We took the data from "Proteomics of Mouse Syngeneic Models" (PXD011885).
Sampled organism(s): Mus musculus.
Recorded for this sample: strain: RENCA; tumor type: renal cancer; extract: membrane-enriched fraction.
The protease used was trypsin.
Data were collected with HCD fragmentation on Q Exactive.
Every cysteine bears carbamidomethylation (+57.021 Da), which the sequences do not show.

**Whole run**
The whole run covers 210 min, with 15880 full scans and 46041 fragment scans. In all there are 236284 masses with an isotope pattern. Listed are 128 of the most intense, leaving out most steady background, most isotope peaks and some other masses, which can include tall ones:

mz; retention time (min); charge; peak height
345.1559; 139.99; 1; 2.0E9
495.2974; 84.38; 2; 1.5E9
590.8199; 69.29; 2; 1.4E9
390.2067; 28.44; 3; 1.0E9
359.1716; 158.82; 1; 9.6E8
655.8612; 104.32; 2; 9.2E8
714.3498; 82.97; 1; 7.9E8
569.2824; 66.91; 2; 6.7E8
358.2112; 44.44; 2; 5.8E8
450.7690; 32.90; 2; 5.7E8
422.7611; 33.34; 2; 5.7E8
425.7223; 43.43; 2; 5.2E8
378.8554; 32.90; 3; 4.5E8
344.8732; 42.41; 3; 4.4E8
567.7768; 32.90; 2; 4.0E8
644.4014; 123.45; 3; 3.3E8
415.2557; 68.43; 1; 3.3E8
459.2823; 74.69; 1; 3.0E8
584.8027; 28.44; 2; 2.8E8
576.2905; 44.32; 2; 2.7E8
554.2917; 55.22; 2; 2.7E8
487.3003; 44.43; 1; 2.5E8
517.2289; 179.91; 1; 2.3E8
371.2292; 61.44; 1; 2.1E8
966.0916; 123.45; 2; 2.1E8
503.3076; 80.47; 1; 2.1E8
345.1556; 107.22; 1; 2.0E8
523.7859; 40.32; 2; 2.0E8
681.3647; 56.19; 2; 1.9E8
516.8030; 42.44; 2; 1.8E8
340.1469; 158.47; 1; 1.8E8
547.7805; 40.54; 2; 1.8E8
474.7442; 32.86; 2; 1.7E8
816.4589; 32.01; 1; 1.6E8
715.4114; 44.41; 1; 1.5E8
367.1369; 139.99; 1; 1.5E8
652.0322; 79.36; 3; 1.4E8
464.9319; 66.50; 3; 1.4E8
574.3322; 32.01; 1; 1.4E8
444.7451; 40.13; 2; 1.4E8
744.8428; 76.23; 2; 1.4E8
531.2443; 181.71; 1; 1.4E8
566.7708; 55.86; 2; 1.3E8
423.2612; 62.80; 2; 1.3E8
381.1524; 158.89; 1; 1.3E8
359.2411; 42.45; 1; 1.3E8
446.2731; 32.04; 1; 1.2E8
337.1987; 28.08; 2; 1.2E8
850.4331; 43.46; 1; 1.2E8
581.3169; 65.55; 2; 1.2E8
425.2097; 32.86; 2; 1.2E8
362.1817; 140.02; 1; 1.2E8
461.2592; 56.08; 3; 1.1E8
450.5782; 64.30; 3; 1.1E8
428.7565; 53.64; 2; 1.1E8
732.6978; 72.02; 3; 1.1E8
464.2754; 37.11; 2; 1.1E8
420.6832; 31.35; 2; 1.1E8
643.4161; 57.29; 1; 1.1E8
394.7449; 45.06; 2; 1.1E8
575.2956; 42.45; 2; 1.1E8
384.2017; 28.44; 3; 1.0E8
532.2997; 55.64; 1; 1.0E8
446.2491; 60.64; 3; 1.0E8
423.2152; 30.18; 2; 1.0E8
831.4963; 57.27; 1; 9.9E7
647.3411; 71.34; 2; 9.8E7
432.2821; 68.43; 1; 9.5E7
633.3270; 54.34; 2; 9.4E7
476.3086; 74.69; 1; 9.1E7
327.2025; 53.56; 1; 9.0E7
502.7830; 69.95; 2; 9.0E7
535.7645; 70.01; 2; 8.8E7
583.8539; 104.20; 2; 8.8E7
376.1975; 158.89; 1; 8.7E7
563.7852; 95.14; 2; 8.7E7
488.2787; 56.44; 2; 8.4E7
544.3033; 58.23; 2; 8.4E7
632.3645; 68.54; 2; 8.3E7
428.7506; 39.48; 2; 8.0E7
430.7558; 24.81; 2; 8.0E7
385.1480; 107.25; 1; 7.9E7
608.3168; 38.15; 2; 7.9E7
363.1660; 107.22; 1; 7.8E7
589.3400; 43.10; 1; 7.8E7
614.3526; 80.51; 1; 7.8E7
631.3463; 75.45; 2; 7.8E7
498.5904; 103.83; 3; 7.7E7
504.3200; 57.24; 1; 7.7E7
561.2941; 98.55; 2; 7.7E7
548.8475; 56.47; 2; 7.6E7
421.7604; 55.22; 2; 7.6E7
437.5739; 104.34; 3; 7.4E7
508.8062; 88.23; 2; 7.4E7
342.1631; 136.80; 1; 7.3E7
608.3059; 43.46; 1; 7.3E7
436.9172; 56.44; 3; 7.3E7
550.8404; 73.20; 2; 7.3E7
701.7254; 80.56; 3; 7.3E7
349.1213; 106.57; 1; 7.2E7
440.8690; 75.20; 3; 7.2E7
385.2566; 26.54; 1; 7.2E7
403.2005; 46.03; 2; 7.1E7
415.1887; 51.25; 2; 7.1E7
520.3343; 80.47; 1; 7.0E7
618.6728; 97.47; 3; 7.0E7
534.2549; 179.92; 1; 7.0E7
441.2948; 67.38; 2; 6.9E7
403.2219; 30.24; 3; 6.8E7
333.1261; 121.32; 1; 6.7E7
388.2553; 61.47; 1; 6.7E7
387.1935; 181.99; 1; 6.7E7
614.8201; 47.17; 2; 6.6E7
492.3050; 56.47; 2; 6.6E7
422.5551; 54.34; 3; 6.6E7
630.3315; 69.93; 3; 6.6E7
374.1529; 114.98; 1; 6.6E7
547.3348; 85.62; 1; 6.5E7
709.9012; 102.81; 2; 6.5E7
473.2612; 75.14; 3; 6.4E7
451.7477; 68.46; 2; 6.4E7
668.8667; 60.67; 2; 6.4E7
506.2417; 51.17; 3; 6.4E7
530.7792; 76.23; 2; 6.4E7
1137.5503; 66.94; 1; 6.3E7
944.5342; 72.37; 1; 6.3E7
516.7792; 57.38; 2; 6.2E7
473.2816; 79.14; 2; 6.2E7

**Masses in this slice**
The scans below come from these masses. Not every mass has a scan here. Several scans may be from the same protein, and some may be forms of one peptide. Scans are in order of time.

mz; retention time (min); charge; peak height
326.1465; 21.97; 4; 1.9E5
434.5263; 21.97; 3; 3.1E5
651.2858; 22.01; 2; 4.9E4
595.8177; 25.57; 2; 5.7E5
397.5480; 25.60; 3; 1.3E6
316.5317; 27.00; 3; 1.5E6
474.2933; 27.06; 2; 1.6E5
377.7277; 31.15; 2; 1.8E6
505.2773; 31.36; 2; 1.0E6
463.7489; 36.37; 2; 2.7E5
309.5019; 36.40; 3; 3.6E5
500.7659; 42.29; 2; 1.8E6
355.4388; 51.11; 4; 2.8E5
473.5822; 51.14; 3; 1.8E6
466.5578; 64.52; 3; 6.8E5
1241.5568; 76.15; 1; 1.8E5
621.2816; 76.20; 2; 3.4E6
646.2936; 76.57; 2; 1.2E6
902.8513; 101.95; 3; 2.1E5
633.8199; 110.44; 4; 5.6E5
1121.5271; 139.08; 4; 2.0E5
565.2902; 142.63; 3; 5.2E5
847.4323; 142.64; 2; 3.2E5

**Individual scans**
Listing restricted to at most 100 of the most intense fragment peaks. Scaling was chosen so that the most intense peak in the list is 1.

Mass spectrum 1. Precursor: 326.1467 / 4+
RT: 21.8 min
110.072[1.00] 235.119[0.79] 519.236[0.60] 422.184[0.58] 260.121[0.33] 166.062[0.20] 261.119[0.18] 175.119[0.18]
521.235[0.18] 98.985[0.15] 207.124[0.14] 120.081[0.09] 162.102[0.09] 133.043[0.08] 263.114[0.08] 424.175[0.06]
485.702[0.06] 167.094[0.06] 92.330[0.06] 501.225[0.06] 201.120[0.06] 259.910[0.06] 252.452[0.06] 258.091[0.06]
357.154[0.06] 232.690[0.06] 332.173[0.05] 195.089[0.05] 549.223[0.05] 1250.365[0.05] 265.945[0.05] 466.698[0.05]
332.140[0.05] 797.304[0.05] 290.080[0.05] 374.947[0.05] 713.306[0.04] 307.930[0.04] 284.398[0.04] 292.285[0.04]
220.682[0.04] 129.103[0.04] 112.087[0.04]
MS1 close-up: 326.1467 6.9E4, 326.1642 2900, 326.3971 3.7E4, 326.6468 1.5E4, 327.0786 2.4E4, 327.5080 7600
Fragment matches: immonium H (110.07); b_2 (235.12); y_4 (519.24); y_3 (422.18); y_4++ (260.12); y_1 (175.12); a_2 (207.12); immonium C(cam) (133.04); y_8++ (485.70); internal GH-CO (167.09); y_4-H2O (501.23); internal PC (258.09); y_6++ (357.15); b_3 (332.17); internal GH (195.09); internal PPCGH (549.22); y_6 (713.31); immonium R-NH3 (112.09)
Top hit: PHPPCGHPSCR, 0.99
From: Chitobiosyldiphosphodolichol beta-mannosyltransferase (Alg1, Q921Q3)

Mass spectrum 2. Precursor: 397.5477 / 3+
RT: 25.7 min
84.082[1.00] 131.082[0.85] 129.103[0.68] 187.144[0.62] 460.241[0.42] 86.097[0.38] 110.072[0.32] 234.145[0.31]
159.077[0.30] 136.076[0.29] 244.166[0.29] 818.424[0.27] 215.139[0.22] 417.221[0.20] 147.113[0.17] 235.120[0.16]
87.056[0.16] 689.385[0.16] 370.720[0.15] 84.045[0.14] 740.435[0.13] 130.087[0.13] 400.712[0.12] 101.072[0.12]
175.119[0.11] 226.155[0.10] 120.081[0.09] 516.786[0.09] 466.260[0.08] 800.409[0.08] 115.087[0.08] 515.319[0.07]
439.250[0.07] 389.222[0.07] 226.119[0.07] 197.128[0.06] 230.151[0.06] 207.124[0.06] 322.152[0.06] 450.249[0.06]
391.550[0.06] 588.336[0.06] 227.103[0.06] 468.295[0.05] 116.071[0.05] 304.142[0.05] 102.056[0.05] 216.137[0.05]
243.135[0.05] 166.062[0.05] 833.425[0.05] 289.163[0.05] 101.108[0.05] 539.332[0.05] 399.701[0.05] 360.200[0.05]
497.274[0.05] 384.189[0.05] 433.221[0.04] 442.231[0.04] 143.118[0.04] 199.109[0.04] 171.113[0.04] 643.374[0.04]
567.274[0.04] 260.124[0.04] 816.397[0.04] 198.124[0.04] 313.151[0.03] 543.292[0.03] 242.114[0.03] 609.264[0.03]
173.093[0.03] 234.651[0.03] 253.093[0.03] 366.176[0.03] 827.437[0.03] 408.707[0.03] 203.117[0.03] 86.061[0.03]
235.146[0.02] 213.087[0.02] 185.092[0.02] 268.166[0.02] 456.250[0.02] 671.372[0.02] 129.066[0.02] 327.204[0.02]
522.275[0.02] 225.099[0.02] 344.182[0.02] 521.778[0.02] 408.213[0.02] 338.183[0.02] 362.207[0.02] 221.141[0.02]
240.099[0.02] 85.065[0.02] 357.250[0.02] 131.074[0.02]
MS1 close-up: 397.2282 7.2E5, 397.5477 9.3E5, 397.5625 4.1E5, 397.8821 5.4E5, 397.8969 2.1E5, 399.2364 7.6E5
Fragment matches: immonium K-NH3 (84.08); a_2 (131.08); y_1-H2O (129.10); y_4 (460.24); immonium L/I (86.10); y_2 (234.15); b_2 (159.08); y_7 (818.42); y_1 (147.11); y_6 (689.39); immonium E-H2O (84.05); y_1-NH3 (130.09); y_7-H2O++ (400.71); y_9++ (516.79); y_8++ (466.26); y_7-H2O (800.41); y_5 (588.34); immonium E (102.06); y_2-H2O (216.14); immonium K (101.11); y_4-H2O (442.23); b_3 (260.12); y_10-H2O++ (543.29); b_3-H2O (242.11); y_3-H2O++ (173.09); internal ETKP (456.25); y_6-H2O (671.37); internal TKP (327.20); internal TLE (344.18)
Top hit: SATLETKPESK, 0.99
From: Interferon gamma receptor 1 (Ifngr1, P15261)

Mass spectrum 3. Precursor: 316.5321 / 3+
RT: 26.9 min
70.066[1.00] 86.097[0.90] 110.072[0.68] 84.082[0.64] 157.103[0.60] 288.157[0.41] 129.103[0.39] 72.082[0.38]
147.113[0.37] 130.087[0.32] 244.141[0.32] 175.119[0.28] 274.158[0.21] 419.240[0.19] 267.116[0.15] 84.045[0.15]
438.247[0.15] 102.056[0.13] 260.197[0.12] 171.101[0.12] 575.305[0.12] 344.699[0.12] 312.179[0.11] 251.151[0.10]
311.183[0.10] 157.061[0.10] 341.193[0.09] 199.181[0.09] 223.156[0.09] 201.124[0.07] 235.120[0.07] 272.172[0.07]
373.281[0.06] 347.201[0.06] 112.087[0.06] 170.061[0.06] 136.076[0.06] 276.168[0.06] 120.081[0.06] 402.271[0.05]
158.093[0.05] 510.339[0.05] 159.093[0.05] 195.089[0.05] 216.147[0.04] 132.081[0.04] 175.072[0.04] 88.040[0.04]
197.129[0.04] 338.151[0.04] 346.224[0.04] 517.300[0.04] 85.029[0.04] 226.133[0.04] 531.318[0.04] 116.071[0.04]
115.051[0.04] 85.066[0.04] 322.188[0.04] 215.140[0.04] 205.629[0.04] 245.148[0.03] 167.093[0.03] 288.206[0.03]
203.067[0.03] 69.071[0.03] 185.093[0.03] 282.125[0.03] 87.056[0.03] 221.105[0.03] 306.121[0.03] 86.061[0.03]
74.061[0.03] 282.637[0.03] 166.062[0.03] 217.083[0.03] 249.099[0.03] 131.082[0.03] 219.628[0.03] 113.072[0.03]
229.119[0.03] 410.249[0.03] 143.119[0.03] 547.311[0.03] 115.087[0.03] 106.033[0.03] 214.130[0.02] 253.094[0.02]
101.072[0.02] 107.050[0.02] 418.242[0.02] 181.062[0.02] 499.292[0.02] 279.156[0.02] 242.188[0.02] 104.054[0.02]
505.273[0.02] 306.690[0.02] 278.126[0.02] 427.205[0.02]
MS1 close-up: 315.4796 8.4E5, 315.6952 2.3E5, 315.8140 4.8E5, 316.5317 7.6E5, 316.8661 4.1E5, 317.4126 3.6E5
Fragment matches: immonium P (70.07); immonium L/I (86.10); immonium H (110.07); immonium K-NH3 (84.08); b_5++ (288.16); y_1-H2O (129.10); y_1 (147.11); y_1-NH3 (130.09); b_2 (244.14); b_4 (438.25); y_2 (260.20); b_3++ (171.10); b_5 (575.31); b_6++ (344.70); internal HL (251.15); b_3 (341.19); internal HL-CO (223.16); internal PH (235.12); y_3 (373.28); immonium R-NH3 (112.09); y_4 (510.34); a_2 (216.15); b_2-H2O (226.13); internal SP (185.09); y_1++ (74.06); b_4++ (219.63); a_4 (410.25); a_5 (547.31); y_2-H2O (242.19)
Top hit: RSPPHLIK, 0.98
From: Polypeptide N-acetylgalactosaminyltransferase 2 (Galnt2, Q6PB93) (or a close relative)

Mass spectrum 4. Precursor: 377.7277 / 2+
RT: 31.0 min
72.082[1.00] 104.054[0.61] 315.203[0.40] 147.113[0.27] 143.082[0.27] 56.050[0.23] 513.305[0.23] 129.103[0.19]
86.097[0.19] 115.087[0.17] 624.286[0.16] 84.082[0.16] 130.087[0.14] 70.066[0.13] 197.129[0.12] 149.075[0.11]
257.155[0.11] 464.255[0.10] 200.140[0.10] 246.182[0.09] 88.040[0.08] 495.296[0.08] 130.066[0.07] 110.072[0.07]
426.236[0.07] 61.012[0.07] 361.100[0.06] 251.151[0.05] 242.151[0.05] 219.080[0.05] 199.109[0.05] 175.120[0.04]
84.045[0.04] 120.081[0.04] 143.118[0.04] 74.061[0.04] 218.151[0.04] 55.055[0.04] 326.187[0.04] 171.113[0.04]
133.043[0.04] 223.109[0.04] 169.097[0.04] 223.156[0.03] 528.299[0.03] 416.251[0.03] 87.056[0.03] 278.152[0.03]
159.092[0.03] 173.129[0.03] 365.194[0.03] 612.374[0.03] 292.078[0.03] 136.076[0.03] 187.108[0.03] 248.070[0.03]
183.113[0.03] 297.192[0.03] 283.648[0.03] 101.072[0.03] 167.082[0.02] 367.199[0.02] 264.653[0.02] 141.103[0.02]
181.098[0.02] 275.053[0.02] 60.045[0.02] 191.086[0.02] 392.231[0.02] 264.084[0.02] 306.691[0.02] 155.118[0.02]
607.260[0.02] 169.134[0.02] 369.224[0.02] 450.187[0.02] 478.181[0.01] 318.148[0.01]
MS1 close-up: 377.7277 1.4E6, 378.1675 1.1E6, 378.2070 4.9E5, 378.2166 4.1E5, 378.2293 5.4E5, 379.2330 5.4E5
Fragment matches: immonium V (72.08); y_3 (315.20); y_1 (147.11); b_2 (143.08); y_5 (513.31); y_1-H2O (129.10); a_2 (115.09); immonium K-NH3 (84.08); y_1-NH3 (130.09); immonium P (70.07); internal VP (197.13); y_5++ (257.16); y_2-H2O (200.14); y_5-H2O (495.30); b_3 (242.15); internal PT (199.11); internal AV-CO (143.12); immonium T (74.06); y_2 (218.15); internal AV (171.11); internal PA (169.10); y_4 (416.25); y_6 (612.37); y_3-H2O (297.19); internal PTPA (367.20); internal PA-CO (141.10); internal PT-H2O (181.10); y_6++ (306.69); internal VP-CO (169.13)
Top hit: AAVPTPAK, 0.99
From: Nucleolin (Ncl, P09405)

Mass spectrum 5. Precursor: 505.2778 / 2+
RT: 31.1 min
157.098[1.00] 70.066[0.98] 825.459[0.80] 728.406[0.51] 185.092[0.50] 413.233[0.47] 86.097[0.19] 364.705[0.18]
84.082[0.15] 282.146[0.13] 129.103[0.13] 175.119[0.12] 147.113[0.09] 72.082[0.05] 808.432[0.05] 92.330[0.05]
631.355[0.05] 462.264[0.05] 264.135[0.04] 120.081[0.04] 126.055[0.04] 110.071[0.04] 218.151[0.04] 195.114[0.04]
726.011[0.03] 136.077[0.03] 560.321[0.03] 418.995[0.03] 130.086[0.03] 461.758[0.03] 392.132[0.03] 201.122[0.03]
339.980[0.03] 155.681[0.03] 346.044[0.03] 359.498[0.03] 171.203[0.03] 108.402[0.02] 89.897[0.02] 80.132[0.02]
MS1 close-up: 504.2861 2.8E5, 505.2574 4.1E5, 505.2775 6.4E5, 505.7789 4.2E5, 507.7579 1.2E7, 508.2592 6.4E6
Fragment matches: a_2 (157.10); immonium P (70.07); y_8 (825.46); y_7 (728.41); b_2 (185.09); y_8++ (413.23); y_7++ (364.71); b_3 (282.15); y_1 (175.12); immonium V (72.08); y_8-NH3 (808.43); y_6 (631.36); b_3-H2O (264.14); internal PP (195.11); y_5 (560.32); y_9++ (461.76)
Top hit: SPPPASAVQR, 0.99
From: Nuclear envelope pore membrane protein POM 121 (Pom121, Q8K3Z9)

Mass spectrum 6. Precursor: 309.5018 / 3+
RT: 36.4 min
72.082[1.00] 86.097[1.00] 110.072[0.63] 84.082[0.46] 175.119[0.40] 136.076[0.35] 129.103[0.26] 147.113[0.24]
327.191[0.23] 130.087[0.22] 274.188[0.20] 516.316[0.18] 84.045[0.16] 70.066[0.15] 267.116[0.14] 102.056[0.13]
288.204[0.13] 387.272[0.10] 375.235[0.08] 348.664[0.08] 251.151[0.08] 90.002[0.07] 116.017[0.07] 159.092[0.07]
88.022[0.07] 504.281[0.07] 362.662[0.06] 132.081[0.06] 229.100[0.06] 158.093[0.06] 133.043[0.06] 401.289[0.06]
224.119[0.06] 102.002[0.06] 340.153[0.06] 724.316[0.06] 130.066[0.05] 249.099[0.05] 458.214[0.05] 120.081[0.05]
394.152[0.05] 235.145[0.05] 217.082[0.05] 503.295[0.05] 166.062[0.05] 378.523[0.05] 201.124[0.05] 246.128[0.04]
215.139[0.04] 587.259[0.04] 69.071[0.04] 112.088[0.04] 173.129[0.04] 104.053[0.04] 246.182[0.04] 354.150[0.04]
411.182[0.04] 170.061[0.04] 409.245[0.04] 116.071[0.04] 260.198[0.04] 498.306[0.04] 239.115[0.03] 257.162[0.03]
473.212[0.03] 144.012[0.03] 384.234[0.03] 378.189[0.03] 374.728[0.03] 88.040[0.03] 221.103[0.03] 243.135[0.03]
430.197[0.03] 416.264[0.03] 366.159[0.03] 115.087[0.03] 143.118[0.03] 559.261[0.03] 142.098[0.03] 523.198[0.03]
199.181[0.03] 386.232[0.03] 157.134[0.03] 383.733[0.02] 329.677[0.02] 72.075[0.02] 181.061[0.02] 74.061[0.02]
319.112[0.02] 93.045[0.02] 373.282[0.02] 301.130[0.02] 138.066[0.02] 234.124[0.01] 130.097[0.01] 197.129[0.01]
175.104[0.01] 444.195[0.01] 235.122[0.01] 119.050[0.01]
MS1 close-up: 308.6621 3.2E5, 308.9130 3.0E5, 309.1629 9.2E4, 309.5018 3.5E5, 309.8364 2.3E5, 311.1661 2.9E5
Fragment matches: immonium V (72.08); immonium L/I (86.10); immonium H (110.07); y_1 (175.12); y_5++ (327.19); y_2 (274.19); y_4 (516.32); immonium E-H2O (84.05); immonium E (102.06); y_3 (387.27); internal LH (251.15); y_1-NH3 (158.09); a_1 (133.04); a_2 (246.13); internal EL-CO (215.14); immonium R-NH3 (112.09); b_3 (411.18); y_4-H2O (498.31); y_2-NH3 (257.16); y_6-H2O++ (374.73); internal EL (243.14); y_6++ (383.73)
Top hit: CLHELVR, 0.99
From: Chitobiosyldiphosphodolichol beta-mannosyltransferase (Alg1, Q921Q3)

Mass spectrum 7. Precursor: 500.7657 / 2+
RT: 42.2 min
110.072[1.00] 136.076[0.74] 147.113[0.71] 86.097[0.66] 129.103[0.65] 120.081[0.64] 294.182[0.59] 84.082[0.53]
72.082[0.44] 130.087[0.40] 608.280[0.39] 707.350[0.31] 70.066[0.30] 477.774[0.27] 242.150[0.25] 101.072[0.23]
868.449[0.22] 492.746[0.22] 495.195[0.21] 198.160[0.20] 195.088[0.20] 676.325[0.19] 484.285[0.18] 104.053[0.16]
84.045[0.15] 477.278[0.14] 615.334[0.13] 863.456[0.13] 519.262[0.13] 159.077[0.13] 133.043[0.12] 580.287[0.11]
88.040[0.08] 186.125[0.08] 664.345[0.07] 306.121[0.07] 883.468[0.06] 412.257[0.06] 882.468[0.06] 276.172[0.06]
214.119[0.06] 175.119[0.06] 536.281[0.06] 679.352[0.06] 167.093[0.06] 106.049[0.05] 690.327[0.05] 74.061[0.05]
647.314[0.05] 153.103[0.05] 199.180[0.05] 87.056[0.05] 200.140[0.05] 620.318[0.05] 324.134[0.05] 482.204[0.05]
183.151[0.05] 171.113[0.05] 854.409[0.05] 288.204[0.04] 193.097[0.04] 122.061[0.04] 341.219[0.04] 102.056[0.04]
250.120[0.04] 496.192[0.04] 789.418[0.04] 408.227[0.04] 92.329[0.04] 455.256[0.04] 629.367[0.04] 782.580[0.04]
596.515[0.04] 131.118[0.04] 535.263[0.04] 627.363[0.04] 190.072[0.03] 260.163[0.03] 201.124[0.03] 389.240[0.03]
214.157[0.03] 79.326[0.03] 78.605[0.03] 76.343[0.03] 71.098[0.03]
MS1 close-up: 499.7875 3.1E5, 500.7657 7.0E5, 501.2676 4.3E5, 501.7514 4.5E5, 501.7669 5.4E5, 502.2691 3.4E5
Fragment matches: immonium H (110.07); y_1 (147.11); immonium L/I (86.10); y_1-H2O (129.10); immonium F (120.08); y_2 (294.18); immonium K-NH3 (84.08); immonium V (72.08); y_1-NH3 (130.09); b_6 (608.28); b_7 (707.35); b_5 (495.20); b_2 (195.09); immonium E-H2O (84.05); y_8 (863.46); a_6 (580.29); b_3-H2O (306.12); y_2-H2O (276.17); a_7 (679.35); a_2 (167.09); b_7-NH3 (690.33); immonium N (87.06); b_3 (324.13); internal GL (171.11); immonium E (102.06); y_7-NH3 (789.42)
Top hit: HGENGLVFK, 0.99
From: Chitobiosyldiphosphodolichol beta-mannosyltransferase (Alg1, Q921Q3)

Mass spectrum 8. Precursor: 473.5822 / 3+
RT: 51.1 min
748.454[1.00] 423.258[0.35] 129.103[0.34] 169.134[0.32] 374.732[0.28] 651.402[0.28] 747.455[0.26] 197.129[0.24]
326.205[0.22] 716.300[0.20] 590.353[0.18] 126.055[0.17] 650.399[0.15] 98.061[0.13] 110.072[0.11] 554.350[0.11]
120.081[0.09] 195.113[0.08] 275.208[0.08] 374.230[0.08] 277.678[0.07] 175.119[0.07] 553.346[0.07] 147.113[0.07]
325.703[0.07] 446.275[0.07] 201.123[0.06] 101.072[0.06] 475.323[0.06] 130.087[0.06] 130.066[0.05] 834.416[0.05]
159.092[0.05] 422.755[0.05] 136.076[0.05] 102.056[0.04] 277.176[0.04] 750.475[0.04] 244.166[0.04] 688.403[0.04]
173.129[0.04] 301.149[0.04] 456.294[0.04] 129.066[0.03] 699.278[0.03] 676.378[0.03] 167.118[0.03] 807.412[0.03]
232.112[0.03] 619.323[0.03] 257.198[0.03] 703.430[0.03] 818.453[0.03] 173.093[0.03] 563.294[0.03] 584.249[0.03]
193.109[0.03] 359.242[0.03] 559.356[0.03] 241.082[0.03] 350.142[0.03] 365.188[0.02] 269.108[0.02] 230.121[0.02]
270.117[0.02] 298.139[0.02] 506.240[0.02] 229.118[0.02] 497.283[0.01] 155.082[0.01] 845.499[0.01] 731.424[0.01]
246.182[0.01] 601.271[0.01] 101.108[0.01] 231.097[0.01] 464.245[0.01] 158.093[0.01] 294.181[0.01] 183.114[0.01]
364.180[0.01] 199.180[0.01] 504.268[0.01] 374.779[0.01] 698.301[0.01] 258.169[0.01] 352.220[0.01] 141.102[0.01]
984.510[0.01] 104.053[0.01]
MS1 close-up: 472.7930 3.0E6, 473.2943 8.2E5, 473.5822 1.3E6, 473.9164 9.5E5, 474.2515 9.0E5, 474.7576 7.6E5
Fragment matches: y_1-H2O (129.10); b_6 (716.30); y_5 (590.35); y_2 (275.21); y_1 (147.11); y_4 (475.32); y_1-NH3 (130.09); immonium W (159.09); b_3 (301.15); b_6-NH3 (699.28); y_2-H2O (257.20); y_6 (703.43); y_7 (818.45); b_5-NH3 (584.25); b_6-NH3++ (350.14); b_5 (601.27); a_1 (101.11); b_6-H2O (698.30); y_6++ (352.22)
Top hit: KGDWNDIDSIKK, 0.90
From: Polypeptide N-acetylgalactosaminyltransferase 2 (Galnt2, Q6PB93)

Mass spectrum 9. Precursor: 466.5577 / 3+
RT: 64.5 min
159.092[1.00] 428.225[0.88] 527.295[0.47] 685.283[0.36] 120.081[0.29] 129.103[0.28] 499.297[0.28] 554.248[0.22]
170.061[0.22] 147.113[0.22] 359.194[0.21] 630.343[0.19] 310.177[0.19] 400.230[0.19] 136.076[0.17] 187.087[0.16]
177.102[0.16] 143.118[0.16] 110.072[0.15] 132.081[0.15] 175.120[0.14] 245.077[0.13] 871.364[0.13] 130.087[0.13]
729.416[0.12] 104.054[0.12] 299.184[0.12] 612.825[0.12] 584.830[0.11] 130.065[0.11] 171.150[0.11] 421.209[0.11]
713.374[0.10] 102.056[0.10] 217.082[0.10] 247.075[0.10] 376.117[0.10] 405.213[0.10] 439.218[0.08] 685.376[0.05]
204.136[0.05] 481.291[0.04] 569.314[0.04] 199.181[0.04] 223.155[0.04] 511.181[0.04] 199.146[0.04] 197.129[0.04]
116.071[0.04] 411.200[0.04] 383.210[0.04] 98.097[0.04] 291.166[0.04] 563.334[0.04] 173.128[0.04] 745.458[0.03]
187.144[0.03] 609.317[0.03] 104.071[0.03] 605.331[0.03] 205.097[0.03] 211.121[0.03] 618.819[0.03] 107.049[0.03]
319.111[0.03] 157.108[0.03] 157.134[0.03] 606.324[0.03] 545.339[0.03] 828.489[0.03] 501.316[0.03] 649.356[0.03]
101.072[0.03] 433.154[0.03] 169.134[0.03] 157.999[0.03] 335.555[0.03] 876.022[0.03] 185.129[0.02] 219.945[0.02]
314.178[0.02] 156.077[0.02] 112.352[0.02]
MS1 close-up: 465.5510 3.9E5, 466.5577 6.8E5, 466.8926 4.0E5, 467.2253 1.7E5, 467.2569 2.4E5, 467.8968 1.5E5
Fragment matches: immonium W (159.09); b_4 (428.23); b_5 (527.30); y_5 (685.28); y_1-H2O (129.10); a_5 (499.30); y_4 (554.25); y_1 (147.11); y_2 (310.18); a_4 (400.23); immonium Y (136.08); internal DE (245.08); y_6 (871.36); y_1-NH3 (130.09); immonium M (104.05); b_3 (299.18); y_3-H2O (421.21); b_6 (713.37); immonium E (102.06); internal DE-CO (217.08); internal MD (247.08); internal MDE (376.12); y_3 (439.22); a_6 (685.38); b_4-NH3 (411.20); b_2-NH3 (211.12); internal WMD (433.15)
Top hit: RAAEVWMDEYK, 0.99
From: Polypeptide N-acetylgalactosaminyltransferase 2 (Galnt2, Q6PB93) (or a close relative)

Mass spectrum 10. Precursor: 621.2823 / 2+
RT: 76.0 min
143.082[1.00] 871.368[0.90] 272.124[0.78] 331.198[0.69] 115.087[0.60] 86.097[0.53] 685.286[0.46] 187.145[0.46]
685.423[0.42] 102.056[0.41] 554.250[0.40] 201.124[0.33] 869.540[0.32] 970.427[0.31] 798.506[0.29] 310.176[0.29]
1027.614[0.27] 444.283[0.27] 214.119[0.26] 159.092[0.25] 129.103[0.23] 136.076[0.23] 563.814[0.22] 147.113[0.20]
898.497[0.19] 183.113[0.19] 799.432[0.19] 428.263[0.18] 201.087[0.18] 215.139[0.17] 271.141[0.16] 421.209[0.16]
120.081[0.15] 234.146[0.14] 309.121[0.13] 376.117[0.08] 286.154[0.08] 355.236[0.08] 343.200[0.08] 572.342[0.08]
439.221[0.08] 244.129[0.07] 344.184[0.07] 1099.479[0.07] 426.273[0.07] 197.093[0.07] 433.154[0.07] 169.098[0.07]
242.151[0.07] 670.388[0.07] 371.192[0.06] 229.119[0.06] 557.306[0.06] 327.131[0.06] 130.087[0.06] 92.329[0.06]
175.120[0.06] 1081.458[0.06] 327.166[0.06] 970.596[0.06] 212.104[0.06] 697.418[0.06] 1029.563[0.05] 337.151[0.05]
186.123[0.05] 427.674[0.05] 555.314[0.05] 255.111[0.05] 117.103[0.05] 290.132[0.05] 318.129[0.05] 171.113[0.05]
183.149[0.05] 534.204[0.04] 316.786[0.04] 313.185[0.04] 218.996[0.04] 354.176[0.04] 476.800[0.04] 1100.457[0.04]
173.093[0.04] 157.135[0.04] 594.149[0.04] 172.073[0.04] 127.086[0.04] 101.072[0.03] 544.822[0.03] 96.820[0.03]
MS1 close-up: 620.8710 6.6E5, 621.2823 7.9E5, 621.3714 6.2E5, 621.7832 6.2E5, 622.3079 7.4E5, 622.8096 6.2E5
Compared with scan 9, this peptide measures about 156.10 Da lighter. Shared peaks include that scan's y_1, y_2, y_3, y_4, y_5 and y_6. Shifted by that mass: scan 9's b_3 to 143.08 (b_2 here), b_4 to 272.12 (b_3 here), b_5 to 371.19 (b_4 here).
Fragment matches: b_2 (143.08); y_6 (871.37); b_3 (272.12); a_2 (115.09); y_5 (685.29); immonium E (102.06); y_4 (554.25); internal EV-CO (201.12); y_7 (970.43); y_2 (310.18); immonium W (159.09); y_1-H2O (129.10); immonium Y (136.08); y_1 (147.11); internal AE (201.09); y_3-H2O (421.21); internal MDE (376.12); internal VW (286.15); a_4 (343.20); y_3 (439.22); a_3 (244.13); y_8 (1099.48); internal WMD (433.15); b_4 (371.19); internal EV (229.12); y_1-NH3 (130.09); y_8-H2O (1081.46); y_6-NH3++ (427.67); internal WM-CO (290.13); internal WM (318.13); internal AE-CO (173.09)
Top hit: AAEVWMDEYK, 0.99
From: Polypeptide N-acetylgalactosaminyltransferase 2 (Galnt2, Q6PB93) (or a close relative)

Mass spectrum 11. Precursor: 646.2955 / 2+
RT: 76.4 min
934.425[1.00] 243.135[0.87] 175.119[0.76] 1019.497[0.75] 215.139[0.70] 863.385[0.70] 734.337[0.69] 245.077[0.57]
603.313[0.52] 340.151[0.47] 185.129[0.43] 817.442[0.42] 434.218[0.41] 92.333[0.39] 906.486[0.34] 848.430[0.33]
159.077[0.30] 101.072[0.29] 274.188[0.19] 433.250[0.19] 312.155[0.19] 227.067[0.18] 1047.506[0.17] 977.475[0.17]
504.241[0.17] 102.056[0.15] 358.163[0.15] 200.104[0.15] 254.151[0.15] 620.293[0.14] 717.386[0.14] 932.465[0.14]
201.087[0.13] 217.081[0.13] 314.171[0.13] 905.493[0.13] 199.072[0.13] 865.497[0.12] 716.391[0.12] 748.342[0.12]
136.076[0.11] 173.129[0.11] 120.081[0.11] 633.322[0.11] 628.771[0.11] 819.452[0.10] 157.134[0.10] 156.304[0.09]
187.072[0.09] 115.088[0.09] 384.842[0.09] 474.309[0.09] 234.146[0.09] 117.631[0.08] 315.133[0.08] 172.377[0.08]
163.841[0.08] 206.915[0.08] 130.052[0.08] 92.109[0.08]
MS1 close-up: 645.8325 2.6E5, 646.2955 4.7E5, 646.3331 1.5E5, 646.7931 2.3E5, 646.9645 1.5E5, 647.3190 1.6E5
Fragment matches: y_7 (934.43); y_1 (175.12); y_6 (863.39); y_5 (734.34); b_2 (245.08); b_3-H2O (340.15); y_3 (434.22); y_2 (274.19); b_2-H2O (227.07); y_8 (1047.51); a_1 (102.06); b_3 (358.16); y_4 (620.29); a_2 (217.08); internal LAE (314.17); internal AEN (315.13)
Top hit: EDLAENWCVR, 0.99
From: Chitobiosyldiphosphodolichol beta-mannosyltransferase (Alg1, Q921Q3)
Apparently also in the isolation window: GTISDTIVDVDR [z=2] - b_2 (159.08); y_4 (504.24); y_5 (603.31); y_6 (716.39); y_7 (817.44); y_8 (932.47); y_9 (1019.50)

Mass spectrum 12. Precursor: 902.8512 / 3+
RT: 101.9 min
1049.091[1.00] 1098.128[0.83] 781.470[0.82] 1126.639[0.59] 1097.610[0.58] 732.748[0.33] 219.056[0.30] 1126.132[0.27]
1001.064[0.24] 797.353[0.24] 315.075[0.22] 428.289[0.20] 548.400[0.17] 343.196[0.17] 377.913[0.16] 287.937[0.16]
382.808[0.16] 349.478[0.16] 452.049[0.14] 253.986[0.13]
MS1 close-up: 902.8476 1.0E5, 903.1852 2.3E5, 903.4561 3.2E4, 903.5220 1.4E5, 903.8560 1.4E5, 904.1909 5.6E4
Fragment matches: y_22++ (1049.09); y_7 (781.47); y_24++ iso1 (1126.64); y_23++ (1097.61); y_24++ (1126.13); b_4 (343.20)
Top hit: LTAGLGPPPTAAAGLDAAGPLLPGRPQVK, 0.60; alternatively something else, 0.40
From: Carboxypeptidase D (Cpd, O89001), if the peptide is right

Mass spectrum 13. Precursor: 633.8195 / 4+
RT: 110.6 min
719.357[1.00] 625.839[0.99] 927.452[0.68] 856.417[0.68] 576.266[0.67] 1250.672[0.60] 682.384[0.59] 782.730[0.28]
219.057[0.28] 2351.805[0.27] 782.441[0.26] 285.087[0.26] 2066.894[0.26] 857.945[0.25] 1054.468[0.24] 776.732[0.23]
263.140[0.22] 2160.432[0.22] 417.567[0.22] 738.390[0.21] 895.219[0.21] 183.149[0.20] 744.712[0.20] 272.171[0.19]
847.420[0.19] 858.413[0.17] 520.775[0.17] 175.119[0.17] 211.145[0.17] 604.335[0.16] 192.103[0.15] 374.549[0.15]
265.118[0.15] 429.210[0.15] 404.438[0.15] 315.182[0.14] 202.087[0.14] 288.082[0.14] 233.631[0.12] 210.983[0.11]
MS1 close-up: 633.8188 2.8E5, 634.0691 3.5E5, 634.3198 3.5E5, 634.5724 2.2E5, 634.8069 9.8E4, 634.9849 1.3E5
Fragment matches: y_6 (719.36); y_11++ (625.84); y_8 (927.45); y_7 (856.42); y_11 (1250.67); y_12++ (682.38); y_20+++ (782.73); y_14++ (782.44); y_11+++ (417.57); internal LP-CO (183.15); y_2 (272.17); y_9++ (520.78); y_1 (175.12); internal LP (211.15)
Top hit: WDESWQHTVLPLLAHSQMTPR, 0.99
From: Chitobiosyldiphosphodolichol beta-mannosyltransferase (Alg1, Q921Q3)

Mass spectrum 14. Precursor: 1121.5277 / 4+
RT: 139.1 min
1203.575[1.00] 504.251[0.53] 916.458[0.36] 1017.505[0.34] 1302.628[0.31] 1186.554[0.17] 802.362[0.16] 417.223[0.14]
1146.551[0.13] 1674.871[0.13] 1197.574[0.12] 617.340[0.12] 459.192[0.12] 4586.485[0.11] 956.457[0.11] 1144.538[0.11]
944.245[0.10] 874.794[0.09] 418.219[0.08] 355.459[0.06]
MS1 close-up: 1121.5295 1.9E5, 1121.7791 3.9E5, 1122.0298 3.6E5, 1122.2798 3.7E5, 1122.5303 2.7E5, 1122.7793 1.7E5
Fragment matches: none made
Top hit: no reliable match

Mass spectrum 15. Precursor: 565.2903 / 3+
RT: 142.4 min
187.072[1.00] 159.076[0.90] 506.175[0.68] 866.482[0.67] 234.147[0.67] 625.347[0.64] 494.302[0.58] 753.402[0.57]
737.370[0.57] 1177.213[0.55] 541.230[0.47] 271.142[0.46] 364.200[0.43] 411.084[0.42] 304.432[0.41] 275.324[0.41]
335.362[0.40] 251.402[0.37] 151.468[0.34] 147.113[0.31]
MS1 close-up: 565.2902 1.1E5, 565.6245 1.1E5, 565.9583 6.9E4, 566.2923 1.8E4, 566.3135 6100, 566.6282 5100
Fragment matches: b_2 (187.07); a_2 (159.08); y_7 (866.48); y_2 (234.15); y_5 (625.35); y_4 (494.30); y_6 (753.40); internal AAQ (271.14); y_1 (147.11)
Top hit: DAEELAAQLQMLFSK, 0.99
From: Chitobiosyldiphosphodolichol beta-mannosyltransferase (Alg1, Q921Q3)

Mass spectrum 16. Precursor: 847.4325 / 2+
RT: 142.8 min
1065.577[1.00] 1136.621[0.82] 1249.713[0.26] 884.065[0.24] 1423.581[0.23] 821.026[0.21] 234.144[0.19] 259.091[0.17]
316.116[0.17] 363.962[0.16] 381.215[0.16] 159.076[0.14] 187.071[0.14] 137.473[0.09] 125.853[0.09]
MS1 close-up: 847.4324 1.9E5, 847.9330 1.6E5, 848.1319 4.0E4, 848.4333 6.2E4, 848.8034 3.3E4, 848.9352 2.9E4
Fragment matches: y_9 (1065.58); y_10 (1136.62); y_11 (1249.71); y_2 (234.14); internal EE (259.09); b_3 (316.12); y_3 (381.22); a_2 (159.08); b_2 (187.07)
Top hit: DAEELAAQLQMLFSK, 0.99
From: Chitobiosyldiphosphodolichol beta-mannosyltransferase (Alg1, Q921Q3)

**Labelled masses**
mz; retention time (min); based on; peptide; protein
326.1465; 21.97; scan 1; PHPPCGHPSCR; Alg1
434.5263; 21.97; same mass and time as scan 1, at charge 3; PHPPCGHPSCR; Alg1
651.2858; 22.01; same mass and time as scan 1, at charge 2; PHPPCGHPSCR; Alg1
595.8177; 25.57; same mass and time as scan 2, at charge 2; SATLETKPESK; Ifngr1
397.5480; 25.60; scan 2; SATLETKPESK; Ifngr1
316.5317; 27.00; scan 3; RSPPHLIK; Galnt2 (or a close relative)
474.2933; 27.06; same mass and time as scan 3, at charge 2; RSPPHLIK; Galnt2 (or a close relative)
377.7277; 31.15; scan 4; AAVPTPAK; Ncl
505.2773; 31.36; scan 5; SPPPASAVQR; Pom121
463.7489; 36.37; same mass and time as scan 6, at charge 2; CLHELVR; Alg1
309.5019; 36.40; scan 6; CLHELVR; Alg1
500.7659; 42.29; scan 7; HGENGLVFK; Alg1
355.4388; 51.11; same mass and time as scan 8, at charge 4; KGDWNDIDSIKK; Galnt2
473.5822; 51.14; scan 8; KGDWNDIDSIKK; Galnt2
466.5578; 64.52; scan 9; RAAEVWMDEYK; Galnt2 (or a close relative)
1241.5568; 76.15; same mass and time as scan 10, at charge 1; AAEVWMDEYK; Galnt2 (or a close relative)
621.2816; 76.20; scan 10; AAEVWMDEYK; Galnt2 (or a close relative)
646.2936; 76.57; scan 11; EDLAENWCVR; Alg1
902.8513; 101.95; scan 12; LTAGLGPPPTAAAGLDAAGPLLPGRPQVK (uncertain); Cpd, if the peptide is right
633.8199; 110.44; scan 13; WDESWQHTVLPLLAHSQMTPR; Alg1
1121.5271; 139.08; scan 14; unlabelled; -
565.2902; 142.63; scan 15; DAEELAAQLQMLFSK; Alg1
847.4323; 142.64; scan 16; DAEELAAQLQMLFSK; Alg1

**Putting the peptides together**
- Scans 1, 6, 7, 11, 13, 15 and 16: 6 peptides of Chitobiosyldiphosphodolichol beta-mannosyltransferase (Alg1, Q921Q3). These scans cover residues 201-210, 396-426 and 449-480 of its 482 residues.
- Scans 3, 8, 9 and 10: 4 peptides of Polypeptide N-acetylgalactosaminyltransferase 2 (Galnt2, Q6PB93). These scans cover residues 41-52, 161-168 and 382-392 of its 570 residues. 3 of the peptides could also come from a close relative.